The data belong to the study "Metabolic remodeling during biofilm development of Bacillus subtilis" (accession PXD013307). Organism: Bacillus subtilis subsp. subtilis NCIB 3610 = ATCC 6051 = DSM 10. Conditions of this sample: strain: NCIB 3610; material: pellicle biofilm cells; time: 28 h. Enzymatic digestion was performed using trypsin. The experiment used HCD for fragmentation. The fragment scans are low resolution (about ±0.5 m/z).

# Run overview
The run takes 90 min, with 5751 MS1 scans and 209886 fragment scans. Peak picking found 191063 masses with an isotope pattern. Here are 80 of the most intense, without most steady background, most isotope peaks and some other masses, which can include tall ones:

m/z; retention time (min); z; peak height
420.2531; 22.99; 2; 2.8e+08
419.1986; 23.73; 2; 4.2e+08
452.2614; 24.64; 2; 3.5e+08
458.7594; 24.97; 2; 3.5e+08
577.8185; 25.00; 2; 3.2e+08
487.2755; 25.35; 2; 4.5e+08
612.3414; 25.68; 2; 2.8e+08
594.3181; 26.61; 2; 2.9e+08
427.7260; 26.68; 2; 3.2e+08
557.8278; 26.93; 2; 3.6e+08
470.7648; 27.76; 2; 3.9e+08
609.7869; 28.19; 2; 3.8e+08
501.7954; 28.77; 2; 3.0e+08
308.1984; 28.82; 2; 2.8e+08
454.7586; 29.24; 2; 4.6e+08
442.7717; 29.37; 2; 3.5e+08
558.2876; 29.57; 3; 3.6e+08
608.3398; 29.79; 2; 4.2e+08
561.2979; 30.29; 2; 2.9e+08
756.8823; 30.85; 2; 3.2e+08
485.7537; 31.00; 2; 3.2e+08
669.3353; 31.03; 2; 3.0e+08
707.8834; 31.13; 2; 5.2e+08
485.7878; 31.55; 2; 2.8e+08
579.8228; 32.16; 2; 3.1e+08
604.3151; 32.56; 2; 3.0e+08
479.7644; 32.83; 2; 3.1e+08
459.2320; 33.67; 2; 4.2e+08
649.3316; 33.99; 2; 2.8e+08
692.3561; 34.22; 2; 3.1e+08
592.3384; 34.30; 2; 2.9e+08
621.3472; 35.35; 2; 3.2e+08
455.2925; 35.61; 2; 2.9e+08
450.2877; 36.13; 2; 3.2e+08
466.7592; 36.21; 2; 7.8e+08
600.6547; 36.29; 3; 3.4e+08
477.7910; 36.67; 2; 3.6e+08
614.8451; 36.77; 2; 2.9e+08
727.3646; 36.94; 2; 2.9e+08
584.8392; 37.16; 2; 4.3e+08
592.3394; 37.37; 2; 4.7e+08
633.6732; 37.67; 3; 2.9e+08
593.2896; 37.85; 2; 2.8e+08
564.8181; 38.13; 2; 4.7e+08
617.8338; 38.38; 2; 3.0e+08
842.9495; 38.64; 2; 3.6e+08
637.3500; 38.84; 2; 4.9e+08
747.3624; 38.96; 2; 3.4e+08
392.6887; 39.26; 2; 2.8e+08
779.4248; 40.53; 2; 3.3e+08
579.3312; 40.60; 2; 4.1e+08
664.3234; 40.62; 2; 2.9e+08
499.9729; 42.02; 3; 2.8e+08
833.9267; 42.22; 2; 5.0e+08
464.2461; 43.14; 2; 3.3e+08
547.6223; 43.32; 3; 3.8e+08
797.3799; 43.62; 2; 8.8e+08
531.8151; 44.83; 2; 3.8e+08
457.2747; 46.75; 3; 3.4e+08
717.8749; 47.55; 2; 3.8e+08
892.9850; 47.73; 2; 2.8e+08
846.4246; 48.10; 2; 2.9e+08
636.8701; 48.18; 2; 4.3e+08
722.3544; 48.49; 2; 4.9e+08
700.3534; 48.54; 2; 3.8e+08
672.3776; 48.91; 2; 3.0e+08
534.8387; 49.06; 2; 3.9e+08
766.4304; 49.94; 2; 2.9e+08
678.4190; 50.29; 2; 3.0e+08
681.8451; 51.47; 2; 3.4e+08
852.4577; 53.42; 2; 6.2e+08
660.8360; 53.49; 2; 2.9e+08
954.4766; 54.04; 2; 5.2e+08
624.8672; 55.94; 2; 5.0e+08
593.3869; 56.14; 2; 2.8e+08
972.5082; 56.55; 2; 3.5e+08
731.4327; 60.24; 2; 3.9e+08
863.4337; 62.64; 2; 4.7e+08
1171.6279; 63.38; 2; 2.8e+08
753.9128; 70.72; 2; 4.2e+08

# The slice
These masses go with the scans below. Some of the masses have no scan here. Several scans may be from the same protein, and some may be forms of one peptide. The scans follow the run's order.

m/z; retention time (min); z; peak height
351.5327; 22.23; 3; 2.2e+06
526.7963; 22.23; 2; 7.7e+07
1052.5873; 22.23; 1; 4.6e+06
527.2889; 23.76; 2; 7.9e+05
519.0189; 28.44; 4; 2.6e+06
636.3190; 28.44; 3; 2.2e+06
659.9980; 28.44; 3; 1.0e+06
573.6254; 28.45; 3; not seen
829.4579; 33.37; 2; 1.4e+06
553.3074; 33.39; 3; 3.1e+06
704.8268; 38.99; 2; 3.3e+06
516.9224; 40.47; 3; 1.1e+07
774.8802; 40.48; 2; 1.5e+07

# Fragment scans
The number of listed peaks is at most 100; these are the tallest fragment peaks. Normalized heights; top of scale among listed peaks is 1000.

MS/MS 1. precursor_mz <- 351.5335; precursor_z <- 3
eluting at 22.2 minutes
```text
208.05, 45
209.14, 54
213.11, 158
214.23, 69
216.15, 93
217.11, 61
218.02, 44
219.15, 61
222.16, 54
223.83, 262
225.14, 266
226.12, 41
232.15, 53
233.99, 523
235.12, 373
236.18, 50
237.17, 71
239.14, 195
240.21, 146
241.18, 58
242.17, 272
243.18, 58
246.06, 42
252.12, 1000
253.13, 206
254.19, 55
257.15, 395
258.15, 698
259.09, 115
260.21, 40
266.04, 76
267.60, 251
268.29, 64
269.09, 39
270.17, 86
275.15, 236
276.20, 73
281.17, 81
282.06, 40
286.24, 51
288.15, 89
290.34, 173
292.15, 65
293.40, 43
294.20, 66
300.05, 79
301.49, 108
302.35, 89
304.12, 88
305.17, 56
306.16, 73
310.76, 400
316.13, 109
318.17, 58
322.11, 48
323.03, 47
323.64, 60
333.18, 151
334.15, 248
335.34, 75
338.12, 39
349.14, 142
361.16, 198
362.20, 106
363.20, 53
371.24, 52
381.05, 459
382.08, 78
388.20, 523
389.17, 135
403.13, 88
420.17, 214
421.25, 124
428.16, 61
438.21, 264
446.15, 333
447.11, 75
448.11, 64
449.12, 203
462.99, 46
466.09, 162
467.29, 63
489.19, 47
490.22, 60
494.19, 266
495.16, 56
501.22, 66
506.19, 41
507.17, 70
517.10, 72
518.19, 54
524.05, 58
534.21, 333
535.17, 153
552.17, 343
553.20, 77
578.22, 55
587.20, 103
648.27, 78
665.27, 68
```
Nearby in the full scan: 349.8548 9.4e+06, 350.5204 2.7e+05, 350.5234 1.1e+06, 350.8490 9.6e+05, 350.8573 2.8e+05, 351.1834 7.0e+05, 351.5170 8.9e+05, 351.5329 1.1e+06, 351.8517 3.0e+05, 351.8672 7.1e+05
Peak annotations: y2 = 275.15, y3 = 388.20, y4 = 501.22, b2 = 252.12, b4 = 438.21, b5 = 552.17, b6 = 665.27, y2-H2O = 257.15, y2-NH3 = 258.15, b3-NH3 = 334.15, b4-H2O = 420.17, b6 2+ or b3-H2O = 333.18, y3 M+1 = 389.17, b5 M+1 = 553.20
Possible peptides:
1. NHVSNILQK (confidence 95%)
Protein: Transcriptional regulatory protein DegU (degU, P13800)

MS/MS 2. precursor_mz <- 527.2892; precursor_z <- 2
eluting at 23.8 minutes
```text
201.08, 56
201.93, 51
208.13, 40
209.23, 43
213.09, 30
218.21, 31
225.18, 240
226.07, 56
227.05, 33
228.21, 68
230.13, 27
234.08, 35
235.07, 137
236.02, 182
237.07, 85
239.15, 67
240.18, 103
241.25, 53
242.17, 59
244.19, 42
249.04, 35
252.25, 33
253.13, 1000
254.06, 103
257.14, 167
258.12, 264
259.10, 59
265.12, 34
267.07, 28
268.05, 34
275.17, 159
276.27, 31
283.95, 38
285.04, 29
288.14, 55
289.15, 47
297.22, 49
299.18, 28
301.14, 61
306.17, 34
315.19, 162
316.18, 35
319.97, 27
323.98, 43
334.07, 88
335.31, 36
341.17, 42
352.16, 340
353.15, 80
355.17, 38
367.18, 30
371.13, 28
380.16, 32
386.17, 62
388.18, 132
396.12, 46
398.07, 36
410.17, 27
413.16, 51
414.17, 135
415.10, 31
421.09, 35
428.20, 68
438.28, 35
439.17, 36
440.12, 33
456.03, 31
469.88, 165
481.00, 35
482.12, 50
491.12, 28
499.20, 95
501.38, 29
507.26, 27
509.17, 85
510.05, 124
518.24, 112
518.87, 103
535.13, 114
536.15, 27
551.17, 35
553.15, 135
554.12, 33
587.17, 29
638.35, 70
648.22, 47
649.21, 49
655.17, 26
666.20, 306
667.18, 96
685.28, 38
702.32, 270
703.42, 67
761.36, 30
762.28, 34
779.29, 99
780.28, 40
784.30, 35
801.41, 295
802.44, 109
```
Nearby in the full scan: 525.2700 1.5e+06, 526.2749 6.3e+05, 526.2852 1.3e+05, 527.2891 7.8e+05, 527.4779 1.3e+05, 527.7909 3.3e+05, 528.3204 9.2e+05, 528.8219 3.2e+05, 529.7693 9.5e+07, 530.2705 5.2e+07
Peak annotations: y2 = 275.17, y3 = 388.18, y6 = 702.32, y7 = 801.41, y8 2+ = 469.88, b2 = 253.13, b3 = 352.16, b4 = 439.17, b5 = 553.15, b6 = 666.20, b7 = 779.29, y2-H2O = 257.14, y2-NH3 = 258.12, y3-NH3 = 371.13, y6-NH3 = 685.28, b2-H2O = 235.07, b2-NH3 = 236.02, b3-H2O = 334.07, b4-H2O = 421.09, b5-H2O = 535.13, b6-H2O = 648.22, b6-NH3 = 649.21, b7-H2O = 761.36, b7-NH3 = 762.28, precursor-H2O 2+ = 518.24, b3 M+1 = 353.15, b5 M+1 = 554.12, b6 M+1 = 667.18, y6 M+1 = 703.42, b7 M+1 = 780.28, y7 M+1 = 802.44
Possible peptides:
1. N(deam)HVSNILQK (confidence 98%)
Protein: Transcriptional regulatory protein DegU (degU, P13800)

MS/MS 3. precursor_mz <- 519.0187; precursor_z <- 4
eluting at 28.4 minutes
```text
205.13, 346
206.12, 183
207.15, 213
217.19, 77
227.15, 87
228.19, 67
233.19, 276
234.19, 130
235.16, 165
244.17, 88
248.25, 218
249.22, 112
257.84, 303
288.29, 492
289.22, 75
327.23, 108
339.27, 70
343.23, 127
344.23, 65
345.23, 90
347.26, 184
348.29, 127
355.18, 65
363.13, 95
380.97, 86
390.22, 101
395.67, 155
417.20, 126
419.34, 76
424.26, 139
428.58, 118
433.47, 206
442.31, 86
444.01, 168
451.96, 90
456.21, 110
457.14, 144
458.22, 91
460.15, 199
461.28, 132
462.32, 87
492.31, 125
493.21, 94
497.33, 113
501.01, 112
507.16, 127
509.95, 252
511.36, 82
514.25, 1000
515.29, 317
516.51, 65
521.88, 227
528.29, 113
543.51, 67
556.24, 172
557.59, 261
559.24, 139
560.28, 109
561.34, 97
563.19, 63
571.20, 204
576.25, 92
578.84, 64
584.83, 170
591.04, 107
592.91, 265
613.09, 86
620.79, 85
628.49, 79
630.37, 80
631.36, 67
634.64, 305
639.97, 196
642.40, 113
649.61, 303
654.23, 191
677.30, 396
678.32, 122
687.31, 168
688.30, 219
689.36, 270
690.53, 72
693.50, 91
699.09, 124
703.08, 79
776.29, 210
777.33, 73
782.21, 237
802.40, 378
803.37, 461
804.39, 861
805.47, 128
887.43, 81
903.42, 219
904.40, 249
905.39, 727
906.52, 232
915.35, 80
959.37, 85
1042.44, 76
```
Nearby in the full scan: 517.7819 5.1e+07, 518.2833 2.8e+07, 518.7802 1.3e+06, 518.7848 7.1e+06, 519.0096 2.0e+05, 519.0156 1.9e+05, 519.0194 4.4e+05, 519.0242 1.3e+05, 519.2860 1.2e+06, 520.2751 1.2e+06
Peak annotations: y2 = 288.29, y3 = 417.20, y4 = 514.25, y4 2+ = 257.84, y5 = 677.30, y5 2+ = 339.27, y7 = 905.39, y8 = 1042.44, y10 2+ = 634.64, y11 2+ = 703.08, b4 = 355.18, b12 2+ = 584.83, b13 2+ = 649.61, b14 2+ = 699.09, y7-H2O = 887.43, y8 2+ or y13 3+ = 521.88, b10 or y16 2+ = 903.42, y4 M+1 = 515.29, y5 M+1 = 678.32, y7 M+1 = 906.52
Possible peptides:
1. LAT(-h2o)SGVSAHPQHEVYPEIR (confidence 50%)
2. LATS(-h2o)GVSAHPQHEVYPEIR (confidence 30%)
Same sequence; the site is what is uncertain.
Protein: Transcriptional regulatory protein DegU (degU, P13800), if the peptide is right

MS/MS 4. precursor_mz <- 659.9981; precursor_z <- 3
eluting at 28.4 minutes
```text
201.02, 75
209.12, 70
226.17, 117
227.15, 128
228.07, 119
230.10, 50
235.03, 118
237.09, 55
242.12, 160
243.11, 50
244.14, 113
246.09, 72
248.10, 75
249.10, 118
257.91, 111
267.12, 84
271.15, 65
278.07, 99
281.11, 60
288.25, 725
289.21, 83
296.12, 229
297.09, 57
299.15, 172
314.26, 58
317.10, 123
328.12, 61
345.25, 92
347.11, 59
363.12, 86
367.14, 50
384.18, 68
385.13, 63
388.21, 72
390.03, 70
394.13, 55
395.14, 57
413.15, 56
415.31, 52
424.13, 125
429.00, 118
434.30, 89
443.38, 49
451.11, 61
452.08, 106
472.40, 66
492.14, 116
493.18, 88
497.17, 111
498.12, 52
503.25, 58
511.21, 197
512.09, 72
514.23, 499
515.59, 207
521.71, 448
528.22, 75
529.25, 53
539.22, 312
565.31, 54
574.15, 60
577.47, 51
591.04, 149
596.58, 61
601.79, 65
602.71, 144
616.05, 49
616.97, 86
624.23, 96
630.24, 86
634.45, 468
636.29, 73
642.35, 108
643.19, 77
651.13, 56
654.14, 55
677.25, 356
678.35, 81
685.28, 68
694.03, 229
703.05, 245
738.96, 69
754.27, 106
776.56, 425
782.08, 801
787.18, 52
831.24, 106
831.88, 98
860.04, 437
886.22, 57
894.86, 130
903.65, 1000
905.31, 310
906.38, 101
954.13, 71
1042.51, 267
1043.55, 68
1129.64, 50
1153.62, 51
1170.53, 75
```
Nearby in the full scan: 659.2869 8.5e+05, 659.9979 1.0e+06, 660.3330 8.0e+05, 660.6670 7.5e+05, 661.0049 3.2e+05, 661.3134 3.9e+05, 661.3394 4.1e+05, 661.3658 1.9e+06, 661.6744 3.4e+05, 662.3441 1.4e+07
Peak annotations: y2 = 288.25, y4 = 514.23, y4 2+ = 257.91, y5 = 677.25, y6 = 776.56, y7 = 905.31, y8 = 1042.51, y9 = 1170.53, y10 2+ = 634.45, y11 2+ = 703.05, y13 2+ = 782.08, y14 2+ = 831.24, y15 2+ = 860.04, y16 2+ = 903.65, y17 2+ = 954.13, b4 = 317.10, b6 = 503.25, b7 = 574.15, b12 2+ = 601.79, y2-NH3 = 271.15, y4-NH3 = 497.17, b3-H2O = 242.12, b4-H2O = 299.15, b13-H2O 2+ = 642.35, y13 3+ or y8 2+ = 521.71, y5 M+1 = 678.35, y7 M+1 = 906.38, y8 M+1 = 1043.55
Possible peptides:
1. ATSGVSAHPQHEVYPEIR (confidence 99%)
Protein: Transcriptional regulatory protein DegU (degU, P13800)

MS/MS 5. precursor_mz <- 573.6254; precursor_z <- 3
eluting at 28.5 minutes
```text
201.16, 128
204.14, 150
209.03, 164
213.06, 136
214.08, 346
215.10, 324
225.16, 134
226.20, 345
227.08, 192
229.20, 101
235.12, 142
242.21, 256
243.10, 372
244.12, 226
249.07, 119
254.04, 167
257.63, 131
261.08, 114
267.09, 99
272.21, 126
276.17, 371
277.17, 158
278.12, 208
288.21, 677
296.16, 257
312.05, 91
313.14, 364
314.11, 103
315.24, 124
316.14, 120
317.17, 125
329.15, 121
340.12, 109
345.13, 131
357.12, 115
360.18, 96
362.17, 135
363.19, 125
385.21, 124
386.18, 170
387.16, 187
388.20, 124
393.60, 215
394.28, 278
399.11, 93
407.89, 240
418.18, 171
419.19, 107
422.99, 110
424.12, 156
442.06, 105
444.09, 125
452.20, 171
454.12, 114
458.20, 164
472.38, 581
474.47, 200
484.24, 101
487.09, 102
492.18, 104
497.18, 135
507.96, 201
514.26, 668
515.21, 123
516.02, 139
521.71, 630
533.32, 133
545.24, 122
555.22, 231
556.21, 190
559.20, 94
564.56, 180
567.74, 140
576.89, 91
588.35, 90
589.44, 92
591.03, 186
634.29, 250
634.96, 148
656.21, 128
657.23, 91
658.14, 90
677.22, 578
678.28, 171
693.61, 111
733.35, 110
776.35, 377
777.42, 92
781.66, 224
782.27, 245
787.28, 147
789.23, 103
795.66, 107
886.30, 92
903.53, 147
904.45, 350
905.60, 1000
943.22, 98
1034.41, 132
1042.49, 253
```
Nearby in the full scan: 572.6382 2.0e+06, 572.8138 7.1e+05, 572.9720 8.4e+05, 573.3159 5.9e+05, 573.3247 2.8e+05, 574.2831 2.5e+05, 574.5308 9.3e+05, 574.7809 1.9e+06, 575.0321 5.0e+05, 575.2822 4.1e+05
Relative to scan 4, this peptide measures about 259.12 Da lighter. The peaks in common include that scan's y2, y4, y6, y7 and y10 2+. Shifted by that mass, divided by the ion's charge: scan 4's b12 2+ to 472.38 (b9 2+ here).
Peak annotations: y2 = 288.21, y4 = 514.26, y6 = 776.35, y7 = 905.60, y10 2+ = 634.29, b5 = 452.20, b8 2+ = 407.89, b9 2+ = 472.38, y8 2+ or b10 2+ = 521.71, b7 or y5 = 677.22, y8 or b10 = 1042.49, y4 M+1 = 515.21, y6 M+1 = 777.42
Possible peptides:
1. GVSAHPQHEVYPEIR (confidence 99%)
Protein: Transcriptional regulatory protein DegU (degU, P13800)

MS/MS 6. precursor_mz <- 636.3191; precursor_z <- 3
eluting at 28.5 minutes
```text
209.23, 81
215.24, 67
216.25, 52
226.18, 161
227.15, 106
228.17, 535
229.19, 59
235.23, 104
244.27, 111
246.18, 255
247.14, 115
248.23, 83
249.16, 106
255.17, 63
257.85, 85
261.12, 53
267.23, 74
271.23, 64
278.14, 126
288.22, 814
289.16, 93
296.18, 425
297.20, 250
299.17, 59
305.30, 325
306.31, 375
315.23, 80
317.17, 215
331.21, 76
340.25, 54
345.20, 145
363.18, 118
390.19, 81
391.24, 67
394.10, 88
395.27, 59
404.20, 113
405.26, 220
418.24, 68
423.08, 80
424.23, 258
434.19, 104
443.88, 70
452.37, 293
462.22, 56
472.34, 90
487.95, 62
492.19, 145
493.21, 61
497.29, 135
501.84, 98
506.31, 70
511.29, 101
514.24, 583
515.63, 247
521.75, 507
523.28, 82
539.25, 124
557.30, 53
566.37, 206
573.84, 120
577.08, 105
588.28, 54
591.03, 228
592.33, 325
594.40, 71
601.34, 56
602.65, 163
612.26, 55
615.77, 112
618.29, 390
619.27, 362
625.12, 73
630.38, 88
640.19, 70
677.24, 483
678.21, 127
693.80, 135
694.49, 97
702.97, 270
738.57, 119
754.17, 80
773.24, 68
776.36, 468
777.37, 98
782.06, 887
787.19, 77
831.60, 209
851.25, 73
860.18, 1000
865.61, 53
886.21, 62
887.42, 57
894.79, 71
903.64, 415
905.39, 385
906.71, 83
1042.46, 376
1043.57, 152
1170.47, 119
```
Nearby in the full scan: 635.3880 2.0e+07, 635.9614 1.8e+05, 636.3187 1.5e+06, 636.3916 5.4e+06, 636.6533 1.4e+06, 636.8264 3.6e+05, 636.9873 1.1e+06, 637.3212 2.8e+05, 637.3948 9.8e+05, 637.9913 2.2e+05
Relative to scan 4, this peptide measures about 71.04 Da lighter. The two peak together, so the shorter may have broken off the longer in the ion source. The peaks in common include that scan's y7, y8, y9, y11 2+, y13 2+, y14 2+, y15 2+ and y16 2+. Moved by the same mass, divided by the ion's charge: scan 4's b4 to 246.18 (b3 here), b12 2+ to 566.37 (b11 2+ here).
Peak annotations: y2 = 288.22, y3 2+ = 209.23, y4 = 514.24, y5 = 677.24, y6 = 776.36, y7 = 905.39, y8 = 1042.46, y8 2+ = 521.75, y9 = 1170.47, y11 2+ = 702.97, y12 2+ = 738.57, y13 2+ = 782.06, y14 2+ = 831.60, y15 2+ = 860.18, y15 3+ = 573.84, y16 2+ = 903.64, b3 = 246.18, b4 = 345.20, b7 = 640.19, b10 2+ = 501.84, b11 2+ = 566.37, b12 2+ = 615.77, b9-H2O 2+ = 424.23, b11-H2O 2+ = 557.30, a5 = 404.20, a7 = 612.26, precursor-H2O 3+ = 630.38, y5 M+1 = 678.21, y6 M+1 = 777.37, y8 M+1 = 1043.57
Possible peptides:
1. TSGVSAHPQHEVYPEIR (confidence 99%)
Protein: Transcriptional regulatory protein DegU (degU, P13800)

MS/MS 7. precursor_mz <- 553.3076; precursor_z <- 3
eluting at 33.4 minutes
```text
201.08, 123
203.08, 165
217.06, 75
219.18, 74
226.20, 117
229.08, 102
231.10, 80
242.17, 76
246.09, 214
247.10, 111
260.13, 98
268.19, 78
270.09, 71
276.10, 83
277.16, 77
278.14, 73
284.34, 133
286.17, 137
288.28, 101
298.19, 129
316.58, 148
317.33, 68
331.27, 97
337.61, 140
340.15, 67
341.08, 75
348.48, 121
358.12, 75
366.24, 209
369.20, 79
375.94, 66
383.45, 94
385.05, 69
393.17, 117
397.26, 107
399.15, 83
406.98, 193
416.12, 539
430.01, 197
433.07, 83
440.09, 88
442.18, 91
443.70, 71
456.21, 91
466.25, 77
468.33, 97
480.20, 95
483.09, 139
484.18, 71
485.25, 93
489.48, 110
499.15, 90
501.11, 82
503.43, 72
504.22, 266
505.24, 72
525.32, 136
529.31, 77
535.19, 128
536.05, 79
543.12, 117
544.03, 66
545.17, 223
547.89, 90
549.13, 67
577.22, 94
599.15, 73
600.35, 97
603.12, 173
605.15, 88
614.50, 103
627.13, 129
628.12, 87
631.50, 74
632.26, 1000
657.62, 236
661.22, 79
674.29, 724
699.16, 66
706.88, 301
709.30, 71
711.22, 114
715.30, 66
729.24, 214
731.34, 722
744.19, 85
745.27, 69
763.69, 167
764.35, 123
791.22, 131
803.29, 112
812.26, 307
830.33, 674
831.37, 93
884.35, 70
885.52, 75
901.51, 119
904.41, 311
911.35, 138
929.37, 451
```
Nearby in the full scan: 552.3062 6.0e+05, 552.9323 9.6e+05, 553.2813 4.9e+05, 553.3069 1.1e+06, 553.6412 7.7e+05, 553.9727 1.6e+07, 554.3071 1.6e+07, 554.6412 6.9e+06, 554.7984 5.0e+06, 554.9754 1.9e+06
Peak annotations: y2 = 260.13, y3 = 331.27, y5 = 529.31, y10 2+ = 543.12, y11 2+ = 600.35, y12 2+ = 657.62, y13 2+ = 706.88, b2 = 246.09, b7 2+ = 416.12, b8 2+ = 480.20, y2-H2O = 242.17, b2-NH3 = 229.08, b4-NH3 = 442.18
Possible peptides:
1. MNVNDRTQAVVVAIK (confidence 99%)
Protein: Transcriptional regulatory protein DegU (degU, P13800)

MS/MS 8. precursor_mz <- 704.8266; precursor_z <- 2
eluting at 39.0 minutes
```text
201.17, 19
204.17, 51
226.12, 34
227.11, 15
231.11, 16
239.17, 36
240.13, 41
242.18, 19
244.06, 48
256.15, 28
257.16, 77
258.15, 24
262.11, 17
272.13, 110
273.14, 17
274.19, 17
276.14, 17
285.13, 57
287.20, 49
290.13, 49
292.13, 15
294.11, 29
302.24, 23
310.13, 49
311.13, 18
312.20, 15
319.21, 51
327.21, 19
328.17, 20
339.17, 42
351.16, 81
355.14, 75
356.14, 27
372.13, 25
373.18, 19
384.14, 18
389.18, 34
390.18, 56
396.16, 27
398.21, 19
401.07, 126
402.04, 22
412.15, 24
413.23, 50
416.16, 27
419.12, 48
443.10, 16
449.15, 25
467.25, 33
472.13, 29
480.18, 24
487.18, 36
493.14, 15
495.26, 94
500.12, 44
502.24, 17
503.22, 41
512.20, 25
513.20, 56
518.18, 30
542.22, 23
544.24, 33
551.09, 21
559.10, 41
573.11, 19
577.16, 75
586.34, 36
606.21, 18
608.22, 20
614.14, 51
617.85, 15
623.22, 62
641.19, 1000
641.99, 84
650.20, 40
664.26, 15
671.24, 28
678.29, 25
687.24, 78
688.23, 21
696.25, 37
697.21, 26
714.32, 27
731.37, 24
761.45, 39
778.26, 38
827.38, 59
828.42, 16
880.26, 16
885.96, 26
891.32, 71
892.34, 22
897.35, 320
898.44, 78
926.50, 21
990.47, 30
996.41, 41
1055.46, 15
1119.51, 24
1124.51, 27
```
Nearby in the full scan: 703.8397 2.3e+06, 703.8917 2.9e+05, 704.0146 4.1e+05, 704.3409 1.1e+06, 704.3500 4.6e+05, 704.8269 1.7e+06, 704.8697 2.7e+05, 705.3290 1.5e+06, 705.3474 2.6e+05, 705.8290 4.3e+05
Peak annotations: y2 = 204.17, y3 = 319.21, y4 = 390.18, y5 = 503.22, y9 = 990.47, y10 = 1119.51, b2 = 290.13, b3 = 419.12, b4 = 518.18, b2-H2O = 272.13, b3-H2O = 401.07, b4-H2O = 500.12, a6 = 731.37, b3-H2O M+1 = 402.04
Possible peptides:
1. EC(cam)EVLQM(ox)LADGK (confidence 99%)
Protein: Transcriptional regulatory protein DegU (degU, P13800)

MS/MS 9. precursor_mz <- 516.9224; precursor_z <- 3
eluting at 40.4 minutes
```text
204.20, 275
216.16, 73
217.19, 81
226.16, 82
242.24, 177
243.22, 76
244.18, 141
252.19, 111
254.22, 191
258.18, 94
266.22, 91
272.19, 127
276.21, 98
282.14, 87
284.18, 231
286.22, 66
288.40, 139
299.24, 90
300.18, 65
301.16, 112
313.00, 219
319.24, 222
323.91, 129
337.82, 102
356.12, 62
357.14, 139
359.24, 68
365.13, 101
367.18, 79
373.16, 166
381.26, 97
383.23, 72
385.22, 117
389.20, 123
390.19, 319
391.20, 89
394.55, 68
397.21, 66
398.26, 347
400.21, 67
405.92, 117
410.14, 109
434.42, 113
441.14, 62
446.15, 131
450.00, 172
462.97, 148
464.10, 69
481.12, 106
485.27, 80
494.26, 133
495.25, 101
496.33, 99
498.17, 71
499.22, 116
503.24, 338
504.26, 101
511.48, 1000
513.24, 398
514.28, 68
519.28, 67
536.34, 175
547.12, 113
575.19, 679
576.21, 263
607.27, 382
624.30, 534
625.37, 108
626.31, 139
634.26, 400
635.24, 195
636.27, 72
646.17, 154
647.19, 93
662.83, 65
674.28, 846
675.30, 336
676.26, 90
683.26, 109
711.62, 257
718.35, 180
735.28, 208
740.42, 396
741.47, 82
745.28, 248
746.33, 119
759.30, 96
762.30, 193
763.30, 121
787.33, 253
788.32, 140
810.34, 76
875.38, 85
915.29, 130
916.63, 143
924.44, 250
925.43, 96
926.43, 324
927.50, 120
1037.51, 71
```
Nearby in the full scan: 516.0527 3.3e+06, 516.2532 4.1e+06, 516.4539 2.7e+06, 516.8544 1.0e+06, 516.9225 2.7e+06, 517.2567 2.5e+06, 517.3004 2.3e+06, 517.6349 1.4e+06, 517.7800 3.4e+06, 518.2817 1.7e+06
Compared with scan 8, the neutral mass is about 140.11 Da heavier. The peaks in common include scan 8's y2, y3, y4 and y5.
Peak annotations: y2 = 204.20, y3 = 319.24, y4 = 390.19, y5 = 503.24, y6 = 634.26, y7 = 762.30, y8 = 875.38, b2 = 286.22, b3 = 446.15, b4 = 575.19, b5 = 674.28, b5 2+ = 337.82, b6 = 787.33, y3-H2O = 301.16, y5-H2O = 485.27, a2 = 258.18, y4 M+1 = 391.20, y5 M+1 = 504.26, b4 M+1 = 576.21, y6 M+1 = 635.24, b5 M+1 = 675.30, y7 M+1 = 763.30, b6 M+1 = 788.32
Possible peptides:
1. REC(cam)EVLQMLADGK (confidence 99%)
Protein: Transcriptional regulatory protein DegU (degU, P13800)

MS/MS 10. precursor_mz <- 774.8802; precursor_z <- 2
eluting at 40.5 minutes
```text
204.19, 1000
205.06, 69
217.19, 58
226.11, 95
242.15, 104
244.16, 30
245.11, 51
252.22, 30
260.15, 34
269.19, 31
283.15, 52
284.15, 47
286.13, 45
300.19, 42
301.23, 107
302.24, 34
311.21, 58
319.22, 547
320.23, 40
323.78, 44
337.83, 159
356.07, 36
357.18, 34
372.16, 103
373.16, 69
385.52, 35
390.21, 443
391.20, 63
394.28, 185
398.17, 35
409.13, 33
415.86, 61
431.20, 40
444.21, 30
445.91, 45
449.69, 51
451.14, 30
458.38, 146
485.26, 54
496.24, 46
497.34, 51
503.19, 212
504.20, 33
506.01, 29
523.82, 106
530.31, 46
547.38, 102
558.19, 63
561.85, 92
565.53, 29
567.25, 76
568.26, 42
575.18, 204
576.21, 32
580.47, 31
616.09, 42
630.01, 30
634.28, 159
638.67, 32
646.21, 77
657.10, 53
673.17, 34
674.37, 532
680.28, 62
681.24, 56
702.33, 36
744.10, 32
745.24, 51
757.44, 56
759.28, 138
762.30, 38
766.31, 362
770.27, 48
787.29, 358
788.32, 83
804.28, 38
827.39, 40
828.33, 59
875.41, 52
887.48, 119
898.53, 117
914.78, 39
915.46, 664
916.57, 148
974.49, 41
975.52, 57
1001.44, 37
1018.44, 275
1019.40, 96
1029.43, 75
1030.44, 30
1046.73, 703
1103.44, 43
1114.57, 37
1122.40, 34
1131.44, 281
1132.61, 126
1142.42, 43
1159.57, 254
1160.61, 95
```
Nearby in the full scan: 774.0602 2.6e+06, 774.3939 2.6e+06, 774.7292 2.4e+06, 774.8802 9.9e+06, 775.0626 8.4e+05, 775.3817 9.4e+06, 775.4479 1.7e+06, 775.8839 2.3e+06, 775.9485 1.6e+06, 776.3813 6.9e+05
Same neutral mass as scan 9, at another charge and at about the same time. Recurring here: scan 9's b6, y2, y3, y4, y5, y6, y7 and y8.
Peak annotations: y2 = 204.19, y3 = 319.22, y4 = 390.21, y5 = 503.19, y6 = 634.28, y7 = 762.30, y8 = 875.41, y9 = 974.49, b2 = 286.13, b4 = 575.18, b5 = 674.37, b6 = 787.29, b6 2+ = 394.28, b7 = 915.46, b7 2+ = 458.38, b8 = 1046.73, b8 2+ = 523.82, b9 = 1159.57, y3-H2O = 301.23, y4-H2O = 372.16, y5-H2O = 485.26, b2-NH3 = 269.19, b4-NH3 = 558.19, b6-NH3 = 770.27, b7-NH3 = 898.53, b8-NH3 = 1029.43, a4 = 547.38, a7 = 887.48, a8 = 1018.44, precursor-H2O 2+ = 766.31, y4 M+1 = 391.20, y5 M+1 = 504.20, b4 M+1 = 576.21, b6 M+1 = 788.32, b7 M+1 = 916.57, b8-NH3 M+1 = 1030.44, b9 M+1 = 1160.61
Possible peptides:
1. REC(cam)EVLQMLADGK (confidence 99%)
Protein: Transcriptional regulatory protein DegU (degU, P13800)

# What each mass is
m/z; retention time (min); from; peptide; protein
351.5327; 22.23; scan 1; NHVSNILQK; degU
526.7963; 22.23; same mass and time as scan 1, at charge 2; NHVSNILQK; degU
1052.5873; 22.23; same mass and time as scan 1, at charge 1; NHVSNILQK; degU
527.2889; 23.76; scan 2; N(deam)HVSNILQK; degU
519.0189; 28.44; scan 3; LAT(-h2o)SGVSAHPQHEVYPEIR (only a guess); degU, if the peptide is right
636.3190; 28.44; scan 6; TSGVSAHPQHEVYPEIR; degU
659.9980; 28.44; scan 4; ATSGVSAHPQHEVYPEIR; degU
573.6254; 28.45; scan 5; GVSAHPQHEVYPEIR; degU
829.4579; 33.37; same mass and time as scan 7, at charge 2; MNVNDRTQAVVVAIK; degU
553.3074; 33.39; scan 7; MNVNDRTQAVVVAIK; degU
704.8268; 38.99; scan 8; EC(cam)EVLQM(ox)LADGK; degU
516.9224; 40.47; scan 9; REC(cam)EVLQMLADGK; degU
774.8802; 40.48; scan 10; REC(cam)EVLQMLADGK; degU

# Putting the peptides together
- Scans 1, 2, 4, 5, 6, 7, 8, 9 and 10: 7 peptides of Transcriptional regulatory protein DegU (degU, P13800). These scans cover residues 143-160, 169-181 and 199-222 of its 229 residues. Scan 3 may belong here too.